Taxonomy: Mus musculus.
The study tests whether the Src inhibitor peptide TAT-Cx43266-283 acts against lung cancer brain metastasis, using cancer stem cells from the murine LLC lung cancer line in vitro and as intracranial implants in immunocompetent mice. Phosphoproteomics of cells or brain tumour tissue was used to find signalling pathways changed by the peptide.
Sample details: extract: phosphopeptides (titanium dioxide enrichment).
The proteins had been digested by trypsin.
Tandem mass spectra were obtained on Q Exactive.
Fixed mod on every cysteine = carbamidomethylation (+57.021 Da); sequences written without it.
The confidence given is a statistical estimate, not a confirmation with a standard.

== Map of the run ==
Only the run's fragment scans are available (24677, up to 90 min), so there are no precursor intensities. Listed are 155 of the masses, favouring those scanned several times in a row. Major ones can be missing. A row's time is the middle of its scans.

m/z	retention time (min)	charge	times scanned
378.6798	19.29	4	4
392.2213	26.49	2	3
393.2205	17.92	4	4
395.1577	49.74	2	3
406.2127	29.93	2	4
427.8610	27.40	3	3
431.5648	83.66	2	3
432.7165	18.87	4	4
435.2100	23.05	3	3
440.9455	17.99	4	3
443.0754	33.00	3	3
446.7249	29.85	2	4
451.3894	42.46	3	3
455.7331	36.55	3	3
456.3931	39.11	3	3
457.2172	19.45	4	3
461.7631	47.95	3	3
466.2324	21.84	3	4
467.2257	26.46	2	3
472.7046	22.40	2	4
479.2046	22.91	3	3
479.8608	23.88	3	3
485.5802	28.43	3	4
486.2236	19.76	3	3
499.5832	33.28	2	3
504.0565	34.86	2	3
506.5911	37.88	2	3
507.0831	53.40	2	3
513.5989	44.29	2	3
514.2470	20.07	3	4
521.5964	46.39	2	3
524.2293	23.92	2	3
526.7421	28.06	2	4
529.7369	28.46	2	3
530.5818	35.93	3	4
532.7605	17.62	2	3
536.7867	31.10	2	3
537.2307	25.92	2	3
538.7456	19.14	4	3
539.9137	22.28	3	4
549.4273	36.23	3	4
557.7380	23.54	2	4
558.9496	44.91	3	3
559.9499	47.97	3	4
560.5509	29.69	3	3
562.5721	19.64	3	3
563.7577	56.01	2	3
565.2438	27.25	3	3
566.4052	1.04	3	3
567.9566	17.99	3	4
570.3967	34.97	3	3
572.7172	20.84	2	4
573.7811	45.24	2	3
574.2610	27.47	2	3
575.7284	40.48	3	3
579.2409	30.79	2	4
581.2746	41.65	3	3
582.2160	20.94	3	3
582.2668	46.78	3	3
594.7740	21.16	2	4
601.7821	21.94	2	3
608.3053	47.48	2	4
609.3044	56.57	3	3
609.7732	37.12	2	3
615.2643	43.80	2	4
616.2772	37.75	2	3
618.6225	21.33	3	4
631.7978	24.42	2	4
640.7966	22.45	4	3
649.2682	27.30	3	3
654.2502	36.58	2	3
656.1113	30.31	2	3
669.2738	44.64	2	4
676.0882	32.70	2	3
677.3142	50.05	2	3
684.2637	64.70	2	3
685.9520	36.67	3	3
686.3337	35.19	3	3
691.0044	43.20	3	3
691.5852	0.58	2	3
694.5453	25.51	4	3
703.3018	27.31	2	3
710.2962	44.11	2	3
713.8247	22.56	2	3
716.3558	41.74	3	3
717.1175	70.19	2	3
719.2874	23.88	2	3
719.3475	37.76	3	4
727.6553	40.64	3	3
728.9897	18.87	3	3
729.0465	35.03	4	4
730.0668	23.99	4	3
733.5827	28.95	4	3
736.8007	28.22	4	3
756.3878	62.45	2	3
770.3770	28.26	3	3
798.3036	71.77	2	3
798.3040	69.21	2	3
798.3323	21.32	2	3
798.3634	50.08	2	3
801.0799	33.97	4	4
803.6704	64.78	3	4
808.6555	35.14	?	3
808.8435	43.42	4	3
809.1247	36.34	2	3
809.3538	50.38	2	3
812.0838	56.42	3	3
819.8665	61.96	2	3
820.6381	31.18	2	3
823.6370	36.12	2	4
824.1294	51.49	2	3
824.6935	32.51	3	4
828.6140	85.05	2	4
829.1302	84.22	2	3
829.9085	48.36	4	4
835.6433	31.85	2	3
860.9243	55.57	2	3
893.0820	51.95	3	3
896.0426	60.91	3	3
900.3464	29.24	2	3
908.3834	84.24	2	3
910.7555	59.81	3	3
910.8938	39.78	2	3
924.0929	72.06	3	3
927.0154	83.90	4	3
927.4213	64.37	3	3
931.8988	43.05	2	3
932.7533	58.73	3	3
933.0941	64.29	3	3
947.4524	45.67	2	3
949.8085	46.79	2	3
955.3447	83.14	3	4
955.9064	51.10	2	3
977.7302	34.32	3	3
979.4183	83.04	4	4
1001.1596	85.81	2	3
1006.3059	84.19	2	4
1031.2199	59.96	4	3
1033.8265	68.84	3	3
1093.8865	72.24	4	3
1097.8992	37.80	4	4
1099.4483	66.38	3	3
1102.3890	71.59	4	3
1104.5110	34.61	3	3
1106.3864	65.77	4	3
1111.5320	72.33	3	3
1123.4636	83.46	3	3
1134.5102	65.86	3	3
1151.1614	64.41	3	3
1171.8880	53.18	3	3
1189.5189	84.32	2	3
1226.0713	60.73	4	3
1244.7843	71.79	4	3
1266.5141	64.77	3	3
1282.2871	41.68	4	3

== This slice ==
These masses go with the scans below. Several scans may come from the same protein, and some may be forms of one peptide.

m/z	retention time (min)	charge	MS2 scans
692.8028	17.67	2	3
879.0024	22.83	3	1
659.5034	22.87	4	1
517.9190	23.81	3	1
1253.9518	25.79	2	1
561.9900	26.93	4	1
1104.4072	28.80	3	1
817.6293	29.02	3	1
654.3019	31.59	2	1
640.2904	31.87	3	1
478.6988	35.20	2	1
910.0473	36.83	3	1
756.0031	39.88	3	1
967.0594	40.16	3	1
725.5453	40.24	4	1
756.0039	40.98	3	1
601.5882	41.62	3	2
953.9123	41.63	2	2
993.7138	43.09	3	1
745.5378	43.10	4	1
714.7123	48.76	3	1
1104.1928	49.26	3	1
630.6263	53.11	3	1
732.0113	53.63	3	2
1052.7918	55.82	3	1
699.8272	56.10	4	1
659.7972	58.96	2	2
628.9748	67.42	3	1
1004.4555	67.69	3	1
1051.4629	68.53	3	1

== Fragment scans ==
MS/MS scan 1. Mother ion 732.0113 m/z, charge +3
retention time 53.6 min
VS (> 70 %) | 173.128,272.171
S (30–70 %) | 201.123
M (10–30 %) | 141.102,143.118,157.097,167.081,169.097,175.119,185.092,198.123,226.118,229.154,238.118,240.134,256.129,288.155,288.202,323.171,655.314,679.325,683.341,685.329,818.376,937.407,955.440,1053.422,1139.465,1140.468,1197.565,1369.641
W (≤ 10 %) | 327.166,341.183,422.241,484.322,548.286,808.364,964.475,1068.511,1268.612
Possible sequences: {"SLSPAATVTAELHYEQGS[+79.9663]PR": "confident"}
Source protein: Phospholipid transfer protein C2CD2L (C2cd2l, Q80X80)
Fragment matches:
| m/z | ion |
|---|---|
| 141.102 | internal PA-CO |
| 157.097 | internal SP-CO |
| 167.081 | internal SP-H2O |
| 169.097 | internal PA |
| 173.128 | a(2) |
| 175.119 | y(1) |
| 185.092 | internal SP |
| 201.123 | b(2) |
| 238.118 | internal SPA-H2O |
| 240.134 | internal PAA |
| 256.129 | internal SPA |
| 272.171 | y(2) |
| 288.155 | b(3) |
| 327.166 | internal SPAA |
| 341.183 | internal PAAT |
| 655.314 | y(6)-H3PO4 |
| 685.329 | y(12)-H3PO4 2+ |
| 818.376 | y(7)-H3PO4 |
| 955.440 | y(8)-H3PO4 |
| 1053.422 | y(8) |
| 1068.511 | y(9)-H3PO4 |
| 1197.565 | y(10)-H3PO4 |
| 1268.612 | y(11)-H3PO4 |
| 1369.641 | y(12)-H3PO4 |

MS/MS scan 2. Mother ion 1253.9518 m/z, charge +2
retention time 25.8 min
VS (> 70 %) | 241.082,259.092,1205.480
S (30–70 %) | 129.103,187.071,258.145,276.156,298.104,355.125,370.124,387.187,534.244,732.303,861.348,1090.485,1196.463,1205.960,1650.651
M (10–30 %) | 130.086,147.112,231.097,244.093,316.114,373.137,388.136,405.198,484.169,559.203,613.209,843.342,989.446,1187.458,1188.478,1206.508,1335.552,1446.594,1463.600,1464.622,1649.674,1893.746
Possible sequences: {"EEEEGGEGEEEDTKES[+79.9663]EEEEK": "confident"}
Source protein: Neurofilament light polypeptide (Nefl, P08551)
Fragment matches:
| m/z | ion |
|---|---|
| 129.103 | y(1)-H2O |
| 130.086 | y(1)-NH3 |
| 147.112 | y(1) |
| 187.071 | internal EG |
| 231.097 | a(2) |
| 241.082 | b(2)-H2O |
| 244.093 | internal EGG |
| 258.145 | y(2)-H2O |
| 259.092 | b(2) |
| 276.156 | y(2) |
| 298.104 | internal EEG-H2O |
| 316.114 | internal EEG |
| 370.124 | b(3)-H2O |
| 373.137 | internal EEGG |
| 387.187 | y(3)-H2O |
| 388.136 | b(3) |
| 405.198 | y(3) |
| 534.244 | y(4) |
| 613.209 | b(6)-H2O |
| 732.303 | y(6)-H3PO4 |
| 861.348 | y(7)-H3PO4 |
| 989.446 | y(8)-H3PO4 |
| 1090.485 | y(9)-H3PO4 |
| 1188.478 | y(9) |
| 1463.600 | y(12)-H3PO4 |
| 1649.674 | y(14)-H3PO4 |

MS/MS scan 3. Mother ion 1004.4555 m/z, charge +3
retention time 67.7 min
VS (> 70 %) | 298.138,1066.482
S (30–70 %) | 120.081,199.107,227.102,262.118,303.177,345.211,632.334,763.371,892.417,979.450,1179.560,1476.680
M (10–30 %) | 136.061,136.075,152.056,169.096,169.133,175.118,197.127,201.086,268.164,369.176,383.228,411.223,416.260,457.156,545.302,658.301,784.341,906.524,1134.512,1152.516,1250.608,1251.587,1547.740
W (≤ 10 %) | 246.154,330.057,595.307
Possible sequences: {"AEAESGLGS[+79.9663]PTSTPVAPEALSSEMSELGAR": "possible", "AEAESGLGSPTST[+79.9663]PVAPEALSSEMSELGAR": "unlikely", "AEAESGLGSPTS[+79.9663]TPVAPEALSSEMSELGAR": "unlikely"}
Source protein: Calmodulin-regulated spectrin-associated protein 3 (Camsap3, Q80VC9)
Fragment matches under the best match:
| m/z | ion |
|---|---|
| 169.096 | internal AP |
| 169.133 | internal PV-CO |
| 175.118 | y(1) |
| 197.127 | internal PV |
| 199.107 | internal PT |
| 201.086 | b(2) |
| 227.102 | internal PE |
| 246.154 | y(2) |
| 268.164 | internal PVA |
| 298.138 | internal APE |
| 303.177 | y(3) |
| 369.176 | internal APEA |
| 411.223 | internal PEAL |
| 416.260 | y(4) |
| 545.302 | y(5) |
| 632.334 | y(6) |
| 658.301 | b(7) |
| 763.371 | y(7) |
| 784.341 | b(9)-H3PO4 |
| 892.417 | y(8) |
| 979.450 | y(9) |
| 1066.482 | y(10) |
| 1179.560 | y(11) |
| 1250.608 | y(12) |
| 1476.680 | y(14) |
| 1547.740 | y(15) |

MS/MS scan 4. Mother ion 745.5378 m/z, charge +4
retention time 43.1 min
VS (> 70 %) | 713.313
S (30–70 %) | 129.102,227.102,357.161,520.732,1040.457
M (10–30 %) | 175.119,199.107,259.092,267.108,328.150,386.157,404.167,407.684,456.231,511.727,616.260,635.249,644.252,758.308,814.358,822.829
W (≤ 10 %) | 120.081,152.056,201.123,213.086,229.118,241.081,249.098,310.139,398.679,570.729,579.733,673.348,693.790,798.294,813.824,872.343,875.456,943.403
Possible sequences: {"EHHPEEGFS[+79.9663]GS[+79.9663]EVEEVPETPCGSHR": "probable"}
Source protein: TP53-binding protein 1 (Tp53bp1, P70399)
Fragment matches:
| m/z | ion |
|---|---|
| 120.081 | imm(F) |
| 175.119 | y(1) |
| 199.107 | internal TP |
| 201.123 | internal EV-CO |
| 227.102 | internal PE |
| 229.118 | internal EV |
| 241.081 | internal EE-H2O |
| 249.098 | b(2)-H2O |
| 259.092 | internal EE |
| 267.108 | b(2) |
| 310.139 | internal PET-H2O |
| 328.150 | internal PET |
| 357.161 | y(6) 2+ |
| 386.157 | b(3)-H2O |
| 398.679 | y(7)-H2O 2+ |
| 404.167 | b(3) |
| 407.684 | y(7) 2+ |
| 456.231 | y(4) |
| 511.727 | y(9)-H2O 2+ |
| 520.732 | y(9) 2+ |
| 616.260 | y(5) |
| 713.313 | y(6) |
| 814.358 | y(7) |
| 943.403 | y(8) |
| 1040.457 | y(9) |

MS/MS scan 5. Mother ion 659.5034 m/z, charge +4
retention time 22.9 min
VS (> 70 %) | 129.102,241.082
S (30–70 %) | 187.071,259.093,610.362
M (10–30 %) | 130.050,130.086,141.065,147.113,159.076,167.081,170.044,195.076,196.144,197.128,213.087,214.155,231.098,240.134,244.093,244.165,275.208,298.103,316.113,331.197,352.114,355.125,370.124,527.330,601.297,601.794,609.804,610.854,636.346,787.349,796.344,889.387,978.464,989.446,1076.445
Possible sequences: {"EEEEGGEGEEEDTKES[+79.9663]EEEEKK": "likely", "EEEEGGEGEEEDT[+79.9663]KESEEEEKK": "unlikely"}
Source protein: Neurofilament light polypeptide (Nefl, P08551)
Fragment matches under the best match:
| m/z | ion |
|---|---|
| 129.102 | y(1)-H2O |
| 130.086 | y(1)-NH3 |
| 147.113 | y(1) |
| 231.098 | a(2) |
| 241.082 | b(2)-H2O |
| 244.093 | internal EGG |
| 259.093 | b(2) |
| 275.208 | y(2) |
| 298.103 | internal EEG-H2O |
| 316.113 | internal EEG |
| 370.124 | b(3)-H2O |
| 609.804 | y(10)-H3PO4 2+ |
| 796.344 | y(13)-H3PO4 2+ |
| 889.387 | y(15)-H3PO4 2+ |
| 989.446 | y(8)-H3PO4 |

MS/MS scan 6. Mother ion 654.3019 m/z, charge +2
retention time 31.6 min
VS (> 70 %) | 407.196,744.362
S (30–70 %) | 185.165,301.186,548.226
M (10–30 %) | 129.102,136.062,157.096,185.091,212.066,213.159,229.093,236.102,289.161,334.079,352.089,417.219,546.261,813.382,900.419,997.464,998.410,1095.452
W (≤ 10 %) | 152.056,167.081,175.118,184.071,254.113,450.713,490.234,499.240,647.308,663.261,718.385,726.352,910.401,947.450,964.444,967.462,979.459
Possible sequences: {"IVPSS[+79.9663]PTEQGGR": "confident"}
Source protein: TP53-binding protein 1 (Tp53bp1, P70399)
Fragment matches:
| m/z | ion |
|---|---|
| 157.096 | internal PS-CO |
| 167.081 | internal PS-H2O |
| 175.118 | y(1) |
| 185.091 | internal PS |
| 185.165 | a(2) |
| 213.159 | b(2) |
| 289.161 | y(3) |
| 334.079 | internal PSS[+79.9663]-H2O |
| 352.089 | internal PSS[+79.9663] |
| 407.196 | y(8)-H3PO4 2+ |
| 417.219 | y(4) |
| 450.713 | y(9)-H3PO4 2+ |
| 499.240 | y(10)-H3PO4 2+ |
| 546.261 | y(5) |
| 548.226 | y(10) 2+ |
| 647.308 | y(6) |
| 726.352 | y(7)-H2O |
| 744.362 | y(7) |
| 813.382 | y(8)-H3PO4 |
| 900.419 | y(9)-H3PO4 |
| 997.464 | y(10)-H3PO4 |
| 1095.452 | y(10) |

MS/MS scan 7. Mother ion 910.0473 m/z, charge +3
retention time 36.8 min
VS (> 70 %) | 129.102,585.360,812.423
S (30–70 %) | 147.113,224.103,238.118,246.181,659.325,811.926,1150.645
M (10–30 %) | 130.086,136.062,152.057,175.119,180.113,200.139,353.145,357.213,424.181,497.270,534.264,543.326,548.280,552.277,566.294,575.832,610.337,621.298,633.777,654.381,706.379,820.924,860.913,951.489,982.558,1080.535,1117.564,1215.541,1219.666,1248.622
Possible sequences: no peptide assigned

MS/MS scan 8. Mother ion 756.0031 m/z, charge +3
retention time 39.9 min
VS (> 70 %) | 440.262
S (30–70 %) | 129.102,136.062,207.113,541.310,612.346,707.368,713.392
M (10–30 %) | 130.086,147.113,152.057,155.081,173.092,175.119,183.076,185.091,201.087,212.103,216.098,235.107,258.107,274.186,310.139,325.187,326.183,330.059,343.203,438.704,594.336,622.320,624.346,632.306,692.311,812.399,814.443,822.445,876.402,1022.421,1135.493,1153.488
Possible sequences: {"EAGLSQSHDDLSNTTATPS[+79.9663]VR": "confident"}
Source protein: Phospholipid transfer protein C2CD2L (C2cd2l, Q80X80)
Fragment matches:
| m/z | ion |
|---|---|
| 173.092 | a(2) |
| 175.119 | y(1) |
| 183.076 | b(2)-H2O |
| 201.087 | b(2) |
| 216.098 | internal SQ |
| 258.107 | b(3) |
| 274.186 | y(2) |
| 343.203 | y(3)-H3PO4 |
| 440.262 | y(4)-H3PO4 |
| 541.310 | y(5)-H3PO4 |
| 612.346 | y(6)-H3PO4 |
| 622.320 | y(12)-H3PO4 2+ |
| 692.311 | y(6)-H2O |
| 713.392 | y(7)-H3PO4 |
| 814.443 | y(8)-H3PO4 |
| 1022.421 | b(10)-H2O |
| 1135.493 | b(11)-H2O |

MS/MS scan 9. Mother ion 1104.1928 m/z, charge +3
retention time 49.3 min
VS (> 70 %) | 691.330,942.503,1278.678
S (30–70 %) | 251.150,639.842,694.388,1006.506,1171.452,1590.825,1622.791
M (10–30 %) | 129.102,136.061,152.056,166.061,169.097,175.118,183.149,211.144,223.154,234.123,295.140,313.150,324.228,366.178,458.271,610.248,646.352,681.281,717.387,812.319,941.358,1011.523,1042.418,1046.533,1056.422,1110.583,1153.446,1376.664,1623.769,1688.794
Possible sequences: {"LHDDEAMETEKPLLPSQPAVS[+79.9663]PQASTPVSR": "confident"}
Source protein: TP53-binding protein 1 (Tp53bp1, P70399)
Fragment matches:
| m/z | ion |
|---|---|
| 169.097 | internal PA |
| 175.118 | y(1) |
| 183.149 | internal PL-CO |
| 211.144 | internal PL |
| 223.154 | a(2) |
| 251.150 | b(2) |
| 295.140 | internal PSQ-H2O |
| 313.150 | internal PSQ |
| 324.228 | internal PLL |
| 366.178 | b(3) |
| 458.271 | y(4) |
| 610.248 | b(5) |
| 639.842 | y(13)-H3PO4 2+ |
| 646.352 | y(6) |
| 681.281 | b(6) |
| 717.387 | y(7) |
| 812.319 | b(7) |
| 941.358 | b(8) |
| 942.503 | y(9) |
| 1006.506 | y(19) 2+ |
| 1011.523 | y(10)-H3PO4 |
| 1042.418 | b(9) |
| 1110.583 | y(11)-H3PO4 |
| 1153.446 | b(10)-H2O |
| 1171.452 | b(10) |
| 1278.678 | y(13)-H3PO4 |
| 1376.664 | y(13) |
| 1590.825 | y(16)-H3PO4 |
| 1622.791 | b(14) |
| 1688.794 | y(16) |

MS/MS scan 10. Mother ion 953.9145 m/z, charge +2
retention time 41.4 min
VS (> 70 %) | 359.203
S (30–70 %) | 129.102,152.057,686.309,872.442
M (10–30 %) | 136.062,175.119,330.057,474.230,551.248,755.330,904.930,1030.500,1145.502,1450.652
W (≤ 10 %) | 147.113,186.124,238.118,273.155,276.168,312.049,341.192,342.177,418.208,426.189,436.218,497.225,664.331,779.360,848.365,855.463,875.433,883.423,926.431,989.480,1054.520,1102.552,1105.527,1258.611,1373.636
Possible sequences: {"SGKYDLDFKS[+79.9663]PDDPSR": "confident"}
Source protein: Alpha-enolase (Eno1, P17182)
Fragment matches:
| m/z | ion |
|---|---|
| 175.119 | y(1) |
| 186.124 | internal GK |
| 273.155 | b(3) |
| 276.168 | internal FK |
| 341.192 | y(3)-H2O |
| 342.177 | y(3)-NH3 |
| 359.203 | y(3) |
| 418.208 | b(4)-H2O |
| 436.218 | b(4) |
| 474.230 | y(4) |
| 551.248 | b(5) |
| 664.331 | b(6) |
| 686.309 | y(6) |
| 755.330 | y(7)-H3PO4 |
| 779.360 | b(7) |
| 883.423 | y(8)-H3PO4 |
| 904.930 | parent-H3PO4 2+ |
| 926.431 | b(8) |
| 1030.500 | y(9)-H3PO4 |
| 1054.520 | b(9) |
| 1258.611 | y(11)-H3PO4 |
| 1373.636 | y(12)-H3PO4 |
| 1450.652 | b(13)-H3PO4 |

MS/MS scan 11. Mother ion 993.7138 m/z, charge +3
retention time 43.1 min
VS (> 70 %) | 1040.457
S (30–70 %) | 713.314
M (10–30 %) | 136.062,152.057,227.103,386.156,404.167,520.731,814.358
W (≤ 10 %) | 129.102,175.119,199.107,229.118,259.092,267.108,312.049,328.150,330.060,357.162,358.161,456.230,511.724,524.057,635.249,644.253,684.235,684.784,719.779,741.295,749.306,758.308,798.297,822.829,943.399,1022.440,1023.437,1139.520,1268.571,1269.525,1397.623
Same neutral mass as scan 4, at another charge and at about the same time. The peaks in common include scan 4's y(1), y(4), y(6), y(6) 2+, y(7), y(8), y(9) and y(9) 2+.
Possible sequences: {"EHHPEEGFS[+79.9663]GS[+79.9663]EVEEVPETPCGSHR": "probable"}
Source protein: TP53-binding protein 1 (Tp53bp1, P70399)
Fragment matches:
| m/z | ion |
|---|---|
| 175.119 | y(1) |
| 199.107 | internal TP |
| 227.103 | internal PE |
| 229.118 | internal EV |
| 259.092 | internal EE |
| 267.108 | b(2) |
| 328.150 | internal PET |
| 357.162 | y(6) 2+ |
| 358.161 | internal EVE |
| 386.156 | b(3)-H2O |
| 404.167 | b(3) |
| 456.230 | y(4) |
| 511.724 | y(9)-H2O 2+ |
| 520.731 | y(9) 2+ |
| 713.314 | y(6) |
| 741.295 | b(6)-H2O |
| 814.358 | y(7) |
| 943.399 | y(8) |
| 1022.440 | y(9)-H2O |
| 1023.437 | y(9)-NH3 |
| 1040.457 | y(9) |
| 1139.520 | y(10) |
| 1268.571 | y(11) |

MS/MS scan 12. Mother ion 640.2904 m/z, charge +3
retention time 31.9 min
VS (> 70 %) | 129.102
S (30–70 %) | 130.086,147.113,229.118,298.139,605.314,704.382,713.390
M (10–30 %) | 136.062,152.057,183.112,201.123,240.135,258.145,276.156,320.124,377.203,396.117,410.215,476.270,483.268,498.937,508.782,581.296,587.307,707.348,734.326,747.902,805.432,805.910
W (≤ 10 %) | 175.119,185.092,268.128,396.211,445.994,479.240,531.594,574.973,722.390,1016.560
Possible sequences: {"LDS[+79.9663]PSRS[+79.9663]PSKVEVTEK": "likely", "LDS[+79.9663]PS[+79.9663]RSPSKVEVTEK": "unlikely"}
Source protein: Phospholipid transfer protein C2CD2L (C2cd2l, Q80X80)
Fragment matches under the best match:
| m/z | ion |
|---|---|
| 129.102 | y(1)-H2O |
| 130.086 | y(1)-NH3 |
| 147.113 | y(1) |
| 185.092 | internal PS |
| 201.123 | a(2) |
| 229.118 | b(2) |
| 258.145 | y(2)-H2O |
| 276.156 | y(2) |
| 298.139 | b(3)-H3PO4 |
| 377.203 | y(3) |
| 396.117 | b(3) |
| 476.270 | y(4) |
| 508.782 | y(9) 2+ |
| 587.307 | y(5)-H2O |
| 605.314 | y(5) |
| 704.382 | y(6) |
| 713.390 | y(13)-H3PO4 2+ |
| 1016.560 | y(9) |

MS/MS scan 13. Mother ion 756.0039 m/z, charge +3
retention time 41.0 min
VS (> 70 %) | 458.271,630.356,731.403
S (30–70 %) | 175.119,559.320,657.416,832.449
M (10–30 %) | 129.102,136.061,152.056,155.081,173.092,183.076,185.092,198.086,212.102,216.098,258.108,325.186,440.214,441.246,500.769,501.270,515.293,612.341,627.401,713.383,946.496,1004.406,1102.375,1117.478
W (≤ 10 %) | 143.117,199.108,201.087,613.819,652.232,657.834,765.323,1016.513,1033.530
Same precursor as scan 8. A modification may sit on another residue here, which would move the fragments between the two sites. Shared peaks include scan 8's b(2), b(3) and y(1).
Possible sequences: {"EAGLS[+79.9663]QSHDDLSNTTATPSVR": "likely", "EAGLSQS[+79.9663]HDDLSNTTATPSVR": "unlikely"}
Source protein: Phospholipid transfer protein C2CD2L (C2cd2l, Q80X80)
Fragment matches under the best match:
| m/z | ion |
|---|---|
| 173.092 | a(2) |
| 175.119 | y(1) |
| 183.076 | b(2)-H2O |
| 185.092 | internal PS |
| 198.086 | internal QS-H2O |
| 199.108 | internal TP |
| 201.087 | b(2) |
| 216.098 | internal QS |
| 258.108 | b(3) |
| 440.214 | b(5)-H3PO4 |
| 441.246 | y(4)-NH3 |
| 458.271 | y(4) |
| 559.320 | y(5) |
| 612.341 | y(6)-H2O |
| 630.356 | y(6) |
| 731.403 | y(7) |
| 832.449 | y(8) |
| 946.496 | y(9) |
| 1033.530 | y(10) |
| 1102.375 | b(10)-H2O |

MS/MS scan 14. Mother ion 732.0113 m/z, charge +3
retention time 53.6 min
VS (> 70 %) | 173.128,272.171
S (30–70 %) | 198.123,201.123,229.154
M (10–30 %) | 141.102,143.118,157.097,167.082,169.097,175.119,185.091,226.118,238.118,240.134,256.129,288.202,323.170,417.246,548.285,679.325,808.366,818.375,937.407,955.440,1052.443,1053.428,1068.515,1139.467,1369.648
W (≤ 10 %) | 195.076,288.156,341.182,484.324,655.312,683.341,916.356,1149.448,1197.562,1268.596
The same precursor as scan 1 and at about the same time. The peaks in common include that scan's b(2), b(3), y(1) and y(2).
Possible sequences: {"SLSPAATVTAELHYEQGS[+79.9663]PR": "confident"}
Source protein: Phospholipid transfer protein C2CD2L (C2cd2l, Q80X80)
Fragment matches:
| m/z | ion |
|---|---|
| 141.102 | internal PA-CO |
| 157.097 | internal SP-CO |
| 167.082 | internal SP-H2O |
| 169.097 | internal PA |
| 173.128 | a(2) |
| 175.119 | y(1) |
| 185.091 | internal SP |
| 201.123 | b(2) |
| 238.118 | internal SPA-H2O |
| 240.134 | internal PAA |
| 256.129 | internal SPA |
| 272.171 | y(2) |
| 288.156 | b(3) |
| 341.182 | internal PAAT |
| 655.312 | y(6)-H3PO4 |
| 818.375 | y(7)-H3PO4 |
| 916.356 | y(7) |
| 955.440 | y(8)-H3PO4 |
| 1068.515 | y(9)-H3PO4 |
| 1197.562 | y(10)-H3PO4 |
| 1268.596 | y(11)-H3PO4 |
| 1369.648 | y(12)-H3PO4 |

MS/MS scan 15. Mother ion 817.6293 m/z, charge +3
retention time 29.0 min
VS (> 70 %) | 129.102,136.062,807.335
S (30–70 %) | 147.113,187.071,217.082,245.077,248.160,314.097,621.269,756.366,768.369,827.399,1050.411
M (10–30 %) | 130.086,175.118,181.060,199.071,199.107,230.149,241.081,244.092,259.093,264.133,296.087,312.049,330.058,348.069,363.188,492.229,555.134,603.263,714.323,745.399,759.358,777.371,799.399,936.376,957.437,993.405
Possible sequences: {"DES[+79.9663]EDTKEEEEGGEGEEEDTK": "likely", "DESEDT[+79.9663]KEEEEGGEGEEEDTK": "unlikely"}
Source protein: Neurofilament light polypeptide (Nefl, P08551)
Fragment matches under the best match:
| m/z | ion |
|---|---|
| 129.102 | y(1)-H2O |
| 130.086 | y(1)-NH3 |
| 147.113 | y(1) |
| 187.071 | internal EG |
| 217.082 | a(2) |
| 230.149 | y(2)-H2O |
| 241.081 | internal EE-H2O |
| 244.092 | internal EGG |
| 245.077 | b(2) |
| 248.160 | y(2) |
| 259.093 | internal EE |
| 314.097 | b(3)-H3PO4 |
| 363.188 | y(3) |
| 492.229 | y(4) |
| 603.263 | y(5)-H2O |
| 621.269 | y(5) |
| 807.335 | y(7) |
| 936.376 | y(8) |
| 993.405 | y(9) |
| 1050.411 | y(10) |

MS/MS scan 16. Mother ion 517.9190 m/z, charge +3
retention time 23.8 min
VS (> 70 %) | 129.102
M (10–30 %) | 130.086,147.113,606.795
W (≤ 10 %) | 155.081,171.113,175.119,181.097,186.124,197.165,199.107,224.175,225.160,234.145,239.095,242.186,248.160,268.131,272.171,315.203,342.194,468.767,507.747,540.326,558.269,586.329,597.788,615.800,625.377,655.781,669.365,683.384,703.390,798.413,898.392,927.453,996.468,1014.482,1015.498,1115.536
Possible sequences: {"KLPTSEEERS[+79.9663]PAK": "confident"}
Source protein: TP53-binding protein 1 (Tp53bp1, P70399)
Fragment matches:
| m/z | ion |
|---|---|
| 129.102 | y(1)-H2O |
| 130.086 | y(1)-NH3 |
| 147.113 | y(1) |
| 224.175 | b(2)-H2O |
| 225.160 | b(2)-NH3 |
| 242.186 | b(2) |
| 315.203 | y(3) |
| 507.747 | y(9)-H3PO4 2+ |
| 540.326 | y(5)-H3PO4 |
| 558.269 | y(10)-H3PO4 2+ |
| 606.795 | y(11)-H3PO4 2+ |
| 655.781 | y(11) 2+ |
| 669.365 | y(6)-H3PO4 |
| 798.413 | y(7)-H3PO4 |
| 927.453 | y(8)-H3PO4 |
| 1014.482 | y(9)-H3PO4 |
| 1115.536 | y(10)-H3PO4 |

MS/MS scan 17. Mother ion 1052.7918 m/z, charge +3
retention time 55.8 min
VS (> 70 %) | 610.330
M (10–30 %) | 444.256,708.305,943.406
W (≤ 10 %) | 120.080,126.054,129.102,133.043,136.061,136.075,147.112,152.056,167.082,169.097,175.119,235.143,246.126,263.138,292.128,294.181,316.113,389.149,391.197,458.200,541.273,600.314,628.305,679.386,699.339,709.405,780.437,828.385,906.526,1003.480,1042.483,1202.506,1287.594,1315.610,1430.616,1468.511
Possible sequences: {"GREDAVAEDVCIDLTCDSGSQAVPS[+79.9663]PATR": "confident"}
Source protein: TP53-binding protein 1 (Tp53bp1, P70399)
Fragment matches:
| m/z | ion |
|---|---|
| 133.043 | imm(C(cam)) |
| 169.097 | internal PA |
| 175.119 | y(1) |
| 316.113 | internal EDA |
| 389.149 | internal CID |
| 444.256 | y(4) |
| 458.200 | b(4) |
| 600.314 | a(6) |
| 610.330 | y(6)-H3PO4 |
| 628.305 | b(6) |
| 699.339 | b(7) |
| 708.305 | y(6) |
| 709.405 | y(7)-H3PO4 |
| 780.437 | y(8)-H3PO4 |
| 828.385 | b(8) |
| 943.406 | b(9) |
| 1042.483 | b(10) |
| 1202.506 | b(11) |
| 1287.594 | a(12) |
| 1315.610 | b(12) |
| 1430.616 | b(13) |

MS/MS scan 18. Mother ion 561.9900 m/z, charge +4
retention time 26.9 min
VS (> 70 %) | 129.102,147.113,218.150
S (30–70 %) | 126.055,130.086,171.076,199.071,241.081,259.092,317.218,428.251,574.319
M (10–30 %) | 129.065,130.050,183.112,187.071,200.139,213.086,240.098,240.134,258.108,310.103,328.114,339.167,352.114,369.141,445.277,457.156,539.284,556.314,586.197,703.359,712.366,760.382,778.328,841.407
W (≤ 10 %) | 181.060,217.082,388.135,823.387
Possible sequences: {"ESEEEEKKEES[+79.9663]AGEEQVAK": "likely", "ES[+79.9663]EEEEKKEESAGEEQVAK": "unlikely"}
Source protein: Neurofilament light polypeptide (Nefl, P08551)
Fragment matches under the best match:
| m/z | ion |
|---|---|
| 129.065 | internal AG |
| 129.102 | y(1)-H2O |
| 130.086 | y(1)-NH3 |
| 147.113 | y(1) |
| 187.071 | internal GE |
| 199.071 | b(2)-H2O |
| 200.139 | y(2)-H2O |
| 217.082 | b(2) |
| 218.150 | y(2) |
| 240.098 | internal EQ-H2O |
| 241.081 | internal EE-H2O |
| 258.108 | internal EQ |
| 259.092 | internal EE |
| 317.218 | y(3) |
| 328.114 | b(3)-H2O |
| 388.135 | internal EEE |
| 428.251 | y(4)-NH3 |
| 445.277 | y(4) |
| 457.156 | b(4)-H2O |
| 556.314 | y(5)-H2O |
| 574.319 | y(5) |
| 586.197 | b(5)-H2O |
| 703.359 | y(6) |
| 760.382 | y(7) |

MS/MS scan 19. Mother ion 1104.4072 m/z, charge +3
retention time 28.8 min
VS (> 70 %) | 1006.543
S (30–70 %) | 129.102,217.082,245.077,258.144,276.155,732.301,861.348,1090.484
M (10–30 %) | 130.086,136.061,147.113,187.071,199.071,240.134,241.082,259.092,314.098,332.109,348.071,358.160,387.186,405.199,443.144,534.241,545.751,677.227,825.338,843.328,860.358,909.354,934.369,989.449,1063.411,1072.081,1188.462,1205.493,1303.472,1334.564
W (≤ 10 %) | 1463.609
Compared with scan 2, the neutral mass is about 804.31 Da heavier. The peaks in common include that scan's y(1), y(2), y(3), y(4) and y(9). Shifted by that mass: that scan's b(2) to 1063.411 (b(9) here).
Possible sequences: {"DESEDTKEEEEGGEGEEEDTKES[+79.9663]EEEEK": "confident"}
Source protein: Neurofilament light polypeptide (Nefl, P08551)
Fragment matches:
| m/z | ion |
|---|---|
| 129.102 | y(1)-H2O |
| 130.086 | y(1)-NH3 |
| 147.113 | y(1) |
| 187.071 | internal EG |
| 217.082 | a(2) |
| 241.082 | internal EE-H2O |
| 245.077 | b(2) |
| 258.144 | y(2)-H2O |
| 259.092 | internal EE |
| 276.155 | y(2) |
| 314.098 | b(3)-H2O |
| 332.109 | b(3) |
| 387.186 | y(3)-H2O |
| 405.199 | y(3) |
| 443.144 | b(4)-H2O |
| 534.241 | y(4) |
| 545.751 | y(9)-H3PO4 2+ |
| 677.227 | b(6) |
| 732.301 | y(6)-H3PO4 |
| 825.338 | y(14)-H3PO4 2+ |
| 861.348 | y(7)-H3PO4 |
| 934.369 | b(8) |
| 989.449 | y(8)-H3PO4 |
| 1063.411 | b(9) |
| 1090.484 | y(9)-H3PO4 |
| 1188.462 | y(9) |
| 1334.564 | y(11)-H3PO4 |
| 1463.609 | y(12)-H3PO4 |

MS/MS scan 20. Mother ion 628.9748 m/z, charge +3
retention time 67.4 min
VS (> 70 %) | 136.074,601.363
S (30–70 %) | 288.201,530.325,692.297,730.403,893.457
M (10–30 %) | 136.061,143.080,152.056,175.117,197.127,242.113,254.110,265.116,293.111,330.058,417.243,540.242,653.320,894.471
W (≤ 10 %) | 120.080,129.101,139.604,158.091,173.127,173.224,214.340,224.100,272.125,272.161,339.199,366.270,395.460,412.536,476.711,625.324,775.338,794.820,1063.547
Possible sequences: {"AAVPSGAS[+79.9663]TGIYEALELR": "possible", "AAVPS[+79.9663]GASTGIYEALELR": "unlikely", "AAVPSGAST[+79.9663]GIYEALELR": "unlikely"}
Source protein: Alpha-enolase (Eno1, P17182) (or a close relative)
Fragment matches under the best match:
| m/z | ion |
|---|---|
| 136.074 | imm(Y) |
| 143.080 | b(2) |
| 158.091 | y(1)-NH3 |
| 175.117 | y(1) |
| 197.127 | internal VP |
| 224.100 | internal PSG-H2O |
| 242.113 | internal PSG |
| 265.116 | internal YE-CO |
| 288.201 | y(2) |
| 293.111 | internal YE |
| 339.199 | b(4) |
| 417.243 | y(3) |
| 530.325 | y(4) |
| 601.363 | y(5) |
| 730.403 | y(6) |
| 893.457 | y(7) |

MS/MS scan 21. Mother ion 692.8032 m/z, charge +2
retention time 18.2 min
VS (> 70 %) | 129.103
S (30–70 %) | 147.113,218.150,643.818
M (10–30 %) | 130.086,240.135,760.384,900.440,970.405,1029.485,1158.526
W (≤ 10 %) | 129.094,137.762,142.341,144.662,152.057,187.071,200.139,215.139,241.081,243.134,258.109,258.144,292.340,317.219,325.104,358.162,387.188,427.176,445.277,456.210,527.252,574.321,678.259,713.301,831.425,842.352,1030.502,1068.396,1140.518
Possible sequences: {"KEES[+79.9663]AGEEQVAK": "confident"}
Source protein: Neurofilament light polypeptide (Nefl, P08551)
Fragment matches:
| m/z | ion |
|---|---|
| 129.103 | y(1)-H2O |
| 130.086 | y(1)-NH3 |
| 147.113 | y(1) |
| 187.071 | internal GE |
| 200.139 | y(2)-H2O |
| 218.150 | y(2) |
| 240.135 | b(2)-H2O |
| 258.109 | internal EQ |
| 258.144 | b(2) |
| 317.219 | y(3) |
| 387.188 | b(3) |
| 445.277 | y(4) |
| 456.210 | b(4)-H3PO4 |
| 527.252 | b(5)-H3PO4 |
| 574.321 | y(5) |
| 643.818 | parent-H3PO4 2+ |
| 760.384 | y(7) |
| 831.425 | y(8) |
| 842.352 | b(8)-H3PO4 |
| 900.440 | y(9)-H3PO4 |
| 970.405 | b(9)-H3PO4 |
| 1029.485 | y(10)-H3PO4 |
| 1068.396 | b(9) |
| 1140.518 | b(11)-H3PO4 |
| 1158.526 | y(11)-H3PO4 |

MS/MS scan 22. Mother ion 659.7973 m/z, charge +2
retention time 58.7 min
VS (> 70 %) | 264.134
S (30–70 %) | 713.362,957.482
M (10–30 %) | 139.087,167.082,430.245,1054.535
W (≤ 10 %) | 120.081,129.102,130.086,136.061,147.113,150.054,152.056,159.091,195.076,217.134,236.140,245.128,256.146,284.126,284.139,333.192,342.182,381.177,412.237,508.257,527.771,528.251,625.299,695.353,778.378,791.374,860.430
Possible sequences: {"S[+79.9663]PPPFPGEPWK": "confident"}
Source protein: Heat shock protein beta-8 (Hspb8, Q9JK92)
Fragment matches:
| m/z | ion |
|---|---|
| 120.081 | imm(F) |
| 129.102 | y(1)-H2O |
| 130.086 | y(1)-NH3 |
| 147.113 | y(1) |
| 159.091 | imm(W) |
| 167.082 | b(2)-H3PO4 |
| 217.134 | internal PF-CO |
| 245.128 | internal PF |
| 256.146 | internal PW-CO |
| 264.134 | b(3)-H3PO4 |
| 284.126 | internal PGE |
| 284.139 | internal PW |
| 333.192 | y(2) |
| 342.182 | internal PPF |
| 381.177 | internal PGEP |
| 412.237 | y(3)-H2O |
| 430.245 | y(3) |
| 508.257 | b(5)-H3PO4 |
| 527.771 | y(9) 2+ |
| 625.299 | internal PPFPGE |
| 695.353 | y(6)-H2O |
| 713.362 | y(6) |
| 791.374 | b(8)-H3PO4 |
| 860.430 | y(7) |
| 957.482 | y(8) |
| 1054.535 | y(9) |

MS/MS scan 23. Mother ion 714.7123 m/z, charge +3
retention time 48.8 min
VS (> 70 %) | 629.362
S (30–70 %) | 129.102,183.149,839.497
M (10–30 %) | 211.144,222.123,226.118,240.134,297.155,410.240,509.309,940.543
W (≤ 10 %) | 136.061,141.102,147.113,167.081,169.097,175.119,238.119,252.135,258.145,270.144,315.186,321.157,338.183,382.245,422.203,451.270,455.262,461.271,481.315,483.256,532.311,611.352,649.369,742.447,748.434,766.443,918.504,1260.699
Possible sequences: {"EKPQALVTS[+79.9663]PATPLPAGSGIK": "probable", "EKPQALVT[+79.9663]SPATPLPAGSGIK": "unlikely"}
Source protein: Craniofacial development protein 1 (Cfdp1, O88271)
Fragment matches under the best match:
| m/z | ion |
|---|---|
| 129.102 | y(1)-H2O |
| 147.113 | y(1) |
| 169.097 | b(3)-H2O 2+ |
| 183.149 | internal PL-CO |
| 211.144 | internal PL |
| 226.118 | internal PQ |
| 240.134 | b(2)-H2O |
| 252.135 | internal PAT-H2O |
| 258.145 | b(2) |
| 270.144 | internal PAT |
| 297.155 | internal PQA |
| 315.186 | y(7) 2+ |
| 410.240 | internal PQAL |
| 455.262 | a(4) |
| 461.271 | y(5) |
| 483.256 | b(4) |
| 509.309 | internal PQALV |
| 532.311 | y(6) |
| 611.352 | y(7)-H2O |
| 629.362 | y(7) |
| 649.369 | b(6)-H2O |
| 742.447 | y(8) |
| 748.434 | b(7)-H2O |
| 766.443 | b(7) |
| 839.497 | y(9) |
| 940.543 | y(10) |

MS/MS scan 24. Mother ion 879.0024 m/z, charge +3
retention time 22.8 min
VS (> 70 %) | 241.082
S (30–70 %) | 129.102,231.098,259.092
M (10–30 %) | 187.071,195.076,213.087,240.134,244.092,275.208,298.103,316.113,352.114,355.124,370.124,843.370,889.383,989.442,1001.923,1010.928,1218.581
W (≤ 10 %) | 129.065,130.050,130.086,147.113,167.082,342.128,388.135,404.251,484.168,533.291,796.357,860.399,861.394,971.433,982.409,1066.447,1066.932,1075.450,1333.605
Against scan 2, the neutral mass is about 128.10 Da heavier. The peaks in common include that scan's b(2), b(3) and y(1). Moved by the same mass: that scan's y(2) to 404.251 (y(3) here), y(3) to 533.291 (y(4) here).
Possible sequences: {"EEEEGGEGEEEDTKES[+79.9663]EEEEKK": "confident"}
Source protein: Neurofilament light polypeptide (Nefl, P08551)
Fragment matches:
| m/z | ion |
|---|---|
| 129.102 | y(1)-H2O |
| 130.086 | y(1)-NH3 |
| 147.113 | y(1) |
| 187.071 | internal EG |
| 231.098 | a(2) |
| 241.082 | b(2)-H2O |
| 244.092 | internal EGG |
| 259.092 | b(2) |
| 275.208 | y(2) |
| 298.103 | internal EEG-H2O |
| 316.113 | internal EEG |
| 370.124 | b(3)-H2O |
| 388.135 | b(3) |
| 404.251 | y(3) |
| 533.291 | y(4) |
| 796.357 | y(13)-H3PO4 2+ |
| 860.399 | y(7)-H3PO4 |
| 889.383 | y(15)-H3PO4 2+ |
| 982.409 | y(17)-H3PO4 2+ |
| 989.442 | y(8)-H3PO4 |
| 1010.928 | y(18)-H3PO4 2+ |
| 1075.450 | y(19)-H3PO4 2+ |
| 1218.581 | y(10)-H3PO4 |
| 1333.605 | y(11)-H3PO4 |

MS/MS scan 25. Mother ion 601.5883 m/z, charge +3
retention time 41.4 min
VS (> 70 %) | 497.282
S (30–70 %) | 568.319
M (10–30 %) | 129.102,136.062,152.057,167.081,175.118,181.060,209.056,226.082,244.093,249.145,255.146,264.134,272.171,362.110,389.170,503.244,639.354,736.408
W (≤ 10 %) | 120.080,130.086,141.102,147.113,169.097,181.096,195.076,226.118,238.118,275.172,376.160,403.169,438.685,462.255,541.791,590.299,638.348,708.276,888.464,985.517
Possible sequences: {"ENPPS[+79.9663]PPTS[+79.9663]PAAPQPR": "likely", "ENPPS[+79.9663]PPT[+79.9663]SPAAPQPR": "unlikely", "ENPPSPPT[+79.9663]S[+79.9663]PAAPQPR": "unlikely"}
Source protein: Swi5-dependent recombination DNA repair protein 1 homolog (Sfr1, Q8BP27)
Fragment matches under the best match:
| m/z | ion |
|---|---|
| 141.102 | internal PA-CO |
| 169.097 | internal PA |
| 175.118 | y(1) |
| 226.082 | b(2)-H2O |
| 226.118 | internal PQ |
| 244.093 | b(2) |
| 249.145 | y(4) 2+ |
| 255.146 | y(2)-NH3 |
| 272.171 | y(2) |
| 362.110 | internal PPS[+79.9663] |
| 497.282 | y(4) |
| 568.319 | y(5) |
| 639.354 | y(6) |
| 736.408 | y(7) |

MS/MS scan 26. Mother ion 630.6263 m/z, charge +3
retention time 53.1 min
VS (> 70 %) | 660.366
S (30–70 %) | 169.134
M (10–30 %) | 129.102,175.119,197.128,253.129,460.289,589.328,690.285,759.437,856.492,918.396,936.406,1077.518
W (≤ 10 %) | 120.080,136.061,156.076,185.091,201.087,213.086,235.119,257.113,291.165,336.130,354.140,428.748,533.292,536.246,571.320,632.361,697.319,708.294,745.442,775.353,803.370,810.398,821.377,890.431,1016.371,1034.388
Possible sequences: {"ESHLS[+79.9663]N[+0.9840]GLDPVAETAIR": "probable"}
Source protein: Phospholipid transfer protein C2CD2L (C2cd2l, Q80X80)
Fragment matches:
| m/z | ion |
|---|---|
| 169.134 | internal PV-CO |
| 175.119 | y(1) |
| 185.091 | internal DP-CO |
| 197.128 | internal PV |
| 201.087 | internal AE |
| 213.086 | internal DP |
| 336.130 | b(3)-H2O |
| 354.140 | b(3) |
| 428.748 | y(8) 2+ |
| 460.289 | y(4) |
| 536.246 | b(5)-H3PO4 |
| 571.320 | y(11) 2+ |
| 589.328 | y(5) |
| 660.366 | y(6) |
| 708.294 | b(7)-H3PO4 |
| 759.437 | y(7) |
| 821.377 | b(8)-H3PO4 |
| 856.492 | y(8) |
| 936.406 | b(9)-H3PO4 |
| 1016.371 | b(9)-H2O |
| 1034.388 | b(9) |

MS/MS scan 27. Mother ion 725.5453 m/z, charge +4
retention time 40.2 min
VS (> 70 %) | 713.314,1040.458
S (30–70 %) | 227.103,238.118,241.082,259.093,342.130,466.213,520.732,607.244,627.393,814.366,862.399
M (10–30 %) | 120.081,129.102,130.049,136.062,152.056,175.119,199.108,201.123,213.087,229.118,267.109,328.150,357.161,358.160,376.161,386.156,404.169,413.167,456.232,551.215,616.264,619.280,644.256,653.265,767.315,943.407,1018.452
Possible sequences: {"EHHPEEGFS[+79.9663]GSEVEEVPETPCGSHR": "possible", "EHHPEEGFSGS[+79.9663]EVEEVPETPCGSHR": "possible"}
Source protein: TP53-binding protein 1 (Tp53bp1, P70399)
Fragment matches under the best match:
| m/z | ion |
|---|---|
| 120.081 | imm(F) |
| 175.119 | y(1) |
| 199.108 | internal TP |
| 201.123 | internal EV-CO |
| 227.103 | internal PE |
| 229.118 | internal EV |
| 241.082 | internal EE-H2O |
| 259.093 | internal EE |
| 267.109 | b(2) |
| 328.150 | internal PET |
| 357.161 | y(6) 2+ |
| 358.160 | internal EVE |
| 386.156 | b(3)-H2O |
| 404.169 | b(3) |
| 413.167 | internal PEEG |
| 456.232 | y(4) |
| 520.732 | y(9) 2+ |
| 616.264 | y(5) |
| 653.265 | b(12)-H3PO4 2+ |
| 713.314 | y(6) |
| 767.315 | b(14)-H3PO4 2+ |
| 814.366 | y(7) |
| 943.407 | y(8) |
| 1040.458 | y(9) |

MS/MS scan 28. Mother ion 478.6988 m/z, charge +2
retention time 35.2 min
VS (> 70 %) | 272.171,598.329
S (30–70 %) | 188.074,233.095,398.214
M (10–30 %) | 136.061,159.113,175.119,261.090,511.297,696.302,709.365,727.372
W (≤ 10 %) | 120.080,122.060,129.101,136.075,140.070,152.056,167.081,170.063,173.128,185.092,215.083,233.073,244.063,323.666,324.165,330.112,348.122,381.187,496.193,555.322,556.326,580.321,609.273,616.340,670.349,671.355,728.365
Possible sequences: {"MESLGS[+79.9663]PR": "confident"}
Source protein: TP53-binding protein 1 (Tp53bp1, P70399)
Fragment matches:
| m/z | ion |
|---|---|
| 175.119 | y(1) |
| 233.095 | a(2) |
| 261.090 | b(2) |
| 272.171 | y(2) |
| 330.112 | b(3)-H2O |
| 348.122 | b(3) |
| 398.214 | y(4)-H3PO4 |
| 496.193 | y(4) |
| 511.297 | y(5)-H3PO4 |
| 598.329 | y(6)-H3PO4 |
| 609.273 | y(5) |
| 696.302 | y(6) |
| 727.372 | y(7)-H3PO4 |

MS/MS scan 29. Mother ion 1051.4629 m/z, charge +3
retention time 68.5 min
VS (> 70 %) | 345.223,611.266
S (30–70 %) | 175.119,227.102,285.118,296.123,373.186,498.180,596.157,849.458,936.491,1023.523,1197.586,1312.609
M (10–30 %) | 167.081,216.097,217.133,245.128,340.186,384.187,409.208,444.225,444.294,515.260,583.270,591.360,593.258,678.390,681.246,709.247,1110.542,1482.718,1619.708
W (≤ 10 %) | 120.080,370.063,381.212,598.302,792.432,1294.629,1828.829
Possible sequences: {"SDS[+79.9663]PEIPFQAATGSSDGLDSSSSGNSFVGLR": "probable", "S[+79.9663]DSPEIPFQAATGSSDGLDSSSSGNSFVGLR": "unlikely"}
Source protein: TP53-binding protein 1 (Tp53bp1, P70399)
Fragment matches under the best match:
| m/z | ion |
|---|---|
| 120.080 | imm(F) |
| 175.119 | y(1) |
| 217.133 | internal PF-CO |
| 227.102 | internal PE |
| 245.128 | internal PF |
| 340.186 | internal PEI |
| 345.223 | y(3) |
| 370.063 | b(3) |
| 373.186 | internal PFQ |
| 444.225 | internal PFQA |
| 444.294 | y(4) |
| 498.180 | b(5)-H3PO4 |
| 515.260 | internal PFQAA |
| 591.360 | y(5) |
| 596.157 | b(5) |
| 611.266 | b(6)-H3PO4 |
| 678.390 | y(6) |
| 681.246 | a(6) |
| 709.247 | b(6) |
| 792.432 | y(7) |
| 849.458 | y(8) |
| 936.491 | y(9) |
| 1023.523 | y(10) |
| 1110.542 | y(11) |
| 1197.586 | y(12) |
| 1312.609 | y(13) |
| 1482.718 | y(15) |
| 1828.829 | y(19) |

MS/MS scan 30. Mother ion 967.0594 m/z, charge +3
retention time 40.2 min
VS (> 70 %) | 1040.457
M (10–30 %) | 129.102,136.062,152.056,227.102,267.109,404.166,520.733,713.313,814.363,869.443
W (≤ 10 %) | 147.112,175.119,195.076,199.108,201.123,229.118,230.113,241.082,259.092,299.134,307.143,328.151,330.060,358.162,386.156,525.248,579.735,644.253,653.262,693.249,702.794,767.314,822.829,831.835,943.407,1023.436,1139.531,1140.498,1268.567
Possible sequences: {"EHHPEEGFS[+79.9663]GSEVEEVPETPCGSHR": "possible", "EHHPEEGFSGS[+79.9663]EVEEVPETPCGSHR": "possible"}
Source protein: TP53-binding protein 1 (Tp53bp1, P70399)
Fragment matches under the best match:
| m/z | ion |
|---|---|
| 175.119 | y(1) |
| 199.108 | internal TP |
| 201.123 | internal EV-CO |
| 227.102 | internal PE |
| 229.118 | internal EV |
| 241.082 | internal EE-H2O |
| 259.092 | internal EE |
| 267.109 | b(2) |
| 328.151 | internal PET |
| 358.162 | internal EVE |
| 386.156 | b(3)-H2O |
| 404.166 | b(3) |
| 520.733 | y(9) 2+ |
| 653.262 | b(12)-H3PO4 2+ |
| 693.249 | b(12)-H2O 2+ |
| 702.794 | b(13)-H3PO4 2+ |
| 713.313 | y(6) |
| 767.314 | b(14)-H3PO4 2+ |
| 814.363 | y(7) |
| 831.835 | b(15)-H3PO4 2+ |
| 943.407 | y(8) |
| 1023.436 | y(9)-NH3 |
| 1040.457 | y(9) |
| 1139.531 | y(10) |
| 1268.567 | y(11) |

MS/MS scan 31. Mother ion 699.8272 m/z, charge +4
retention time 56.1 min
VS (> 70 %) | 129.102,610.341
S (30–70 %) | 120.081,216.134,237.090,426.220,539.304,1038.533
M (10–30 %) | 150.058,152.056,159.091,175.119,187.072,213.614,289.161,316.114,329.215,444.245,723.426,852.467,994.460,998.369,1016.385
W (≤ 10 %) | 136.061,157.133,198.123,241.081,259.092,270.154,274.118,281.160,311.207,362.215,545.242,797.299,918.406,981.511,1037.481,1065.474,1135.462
Possible sequences: {"SKLDWES[+79.9663]FKEEEGIGEELAIHNR": "confident"}
Source protein: Craniofacial development protein 1 (Cfdp1, O88271)
Fragment matches:
| m/z | ion |
|---|---|
| 120.081 | imm(F) |
| 159.091 | imm(W) |
| 175.119 | y(1) |
| 187.072 | internal EG |
| 198.123 | b(2)-H2O |
| 213.614 | y(3) 2+ |
| 216.134 | b(2) |
| 241.081 | internal EE-H2O |
| 259.092 | internal EE |
| 270.154 | y(4) 2+ |
| 289.161 | y(2) |
| 311.207 | b(3)-H2O |
| 316.114 | internal EEG |
| 329.215 | b(3) |
| 362.215 | y(6) 2+ |
| 426.220 | y(3) |
| 444.245 | b(4) |
| 539.304 | y(4) |
| 610.341 | y(5) |
| 723.426 | y(6) |
| 852.467 | y(7) |
| 981.511 | y(8) |
| 1038.533 | y(9) |

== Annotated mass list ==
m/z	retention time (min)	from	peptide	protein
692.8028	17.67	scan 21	KEES[+79.9663]AGEEQVAK	Nefl
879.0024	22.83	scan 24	EEEEGGEGEEEDTKES[+79.9663]EEEEKK	Nefl
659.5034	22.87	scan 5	EEEEGGEGEEEDTKES[+79.9663]EEEEKK (site uncertain)	Nefl
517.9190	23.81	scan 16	KLPTSEEERS[+79.9663]PAK	Tp53bp1
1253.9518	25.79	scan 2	EEEEGGEGEEEDTKES[+79.9663]EEEEK	Nefl
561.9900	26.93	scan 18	ESEEEEKKEES[+79.9663]AGEEQVAK (site uncertain)	Nefl
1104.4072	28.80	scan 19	DESEDTKEEEEGGEGEEEDTKES[+79.9663]EEEEK	Nefl
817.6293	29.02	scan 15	DES[+79.9663]EDTKEEEEGGEGEEEDTK (site uncertain)	Nefl
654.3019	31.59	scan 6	IVPSS[+79.9663]PTEQGGR	Tp53bp1
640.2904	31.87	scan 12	LDS[+79.9663]PSRS[+79.9663]PSKVEVTEK (site uncertain)	C2cd2l
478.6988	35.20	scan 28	MESLGS[+79.9663]PR	Tp53bp1
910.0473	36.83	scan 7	not assigned	-
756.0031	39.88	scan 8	EAGLSQSHDDLSNTTATPS[+79.9663]VR	C2cd2l
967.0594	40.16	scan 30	EHHPEEGFS[+79.9663]GSEVEEVPETPCGSHR (site uncertain)	Tp53bp1
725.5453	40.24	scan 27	EHHPEEGFS[+79.9663]GSEVEEVPETPCGSHR (site uncertain)	Tp53bp1
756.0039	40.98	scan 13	EAGLS[+79.9663]QSHDDLSNTTATPSVR (site uncertain)	C2cd2l
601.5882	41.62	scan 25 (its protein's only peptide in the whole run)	ENPPS[+79.9663]PPTS[+79.9663]PAAPQPR (site uncertain)	Sfr1 (rests on one peptide)
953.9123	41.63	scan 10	SGKYDLDFKS[+79.9663]PDDPSR	Eno1
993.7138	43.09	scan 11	EHHPEEGFS[+79.9663]GS[+79.9663]EVEEVPETPCGSHR	Tp53bp1
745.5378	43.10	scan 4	EHHPEEGFS[+79.9663]GS[+79.9663]EVEEVPETPCGSHR	Tp53bp1
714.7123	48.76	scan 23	EKPQALVTS[+79.9663]PATPLPAGSGIK (site uncertain)	Cfdp1
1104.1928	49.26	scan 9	LHDDEAMETEKPLLPSQPAVS[+79.9663]PQASTPVSR	Tp53bp1
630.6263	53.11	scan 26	ESHLS[+79.9663]N[+0.9840]GLDPVAETAIR	C2cd2l
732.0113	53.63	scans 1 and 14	SLSPAATVTAELHYEQGS[+79.9663]PR	C2cd2l
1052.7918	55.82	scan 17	GREDAVAEDVCIDLTCDSGSQAVPS[+79.9663]PATR	Tp53bp1
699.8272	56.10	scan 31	SKLDWES[+79.9663]FKEEEGIGEELAIHNR	Cfdp1
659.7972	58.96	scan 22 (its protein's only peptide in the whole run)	S[+79.9663]PPPFPGEPWK	Hspb8 (rests on one peptide)
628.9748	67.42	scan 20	AAVPSGAS[+79.9663]TGIYEALELR (site uncertain)	Eno1 (or a close relative)
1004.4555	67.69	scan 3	AEAESGLGS[+79.9663]PTSTPVAPEALSSEMSELGAR (site uncertain)	Camsap3
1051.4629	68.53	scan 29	SDS[+79.9663]PEIPFQAATGSSDGLDSSSSGNSFVGLR (site uncertain)	Tp53bp1

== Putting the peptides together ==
- Scans 1, 8, 12, 13, 14 and 26: 4 peptides of Phospholipid transfer protein C2CD2L (C2cd2l, Q80X80). These scans cover residues 394-413, 462-477, 498-514 and 656-676 of its 706 residues.
- Scans 2, 5, 15, 18, 19, 21 and 24: 6 peptides of Neurofilament light polypeptide (Nefl, P08551). These scans cover residues 501-540 of its 543 residues.
- Scans 4, 6, 9, 11, 16, 17, 27, 28, 29 and 30: 7 peptides of TP53-binding protein 1 (Tp53bp1, P70399). These scans cover residues 378-389, 409-438, 528-535, 598-626, 644-668, 1457-1487 and 1666-1678 of its 1969 residues.
- Scans 10 and 20: 2 peptides of Alpha-enolase (Eno1, P17182). These scans cover residues 33-50 and 254-269 of its 434 residues. 1 of the peptides could also come from a close relative.
- Scans 23 and 31: 2 peptides of Craniofacial development protein 1 (Cfdp1, O88271). These scans cover residues 195-215 and 240-262 of its 295 residues.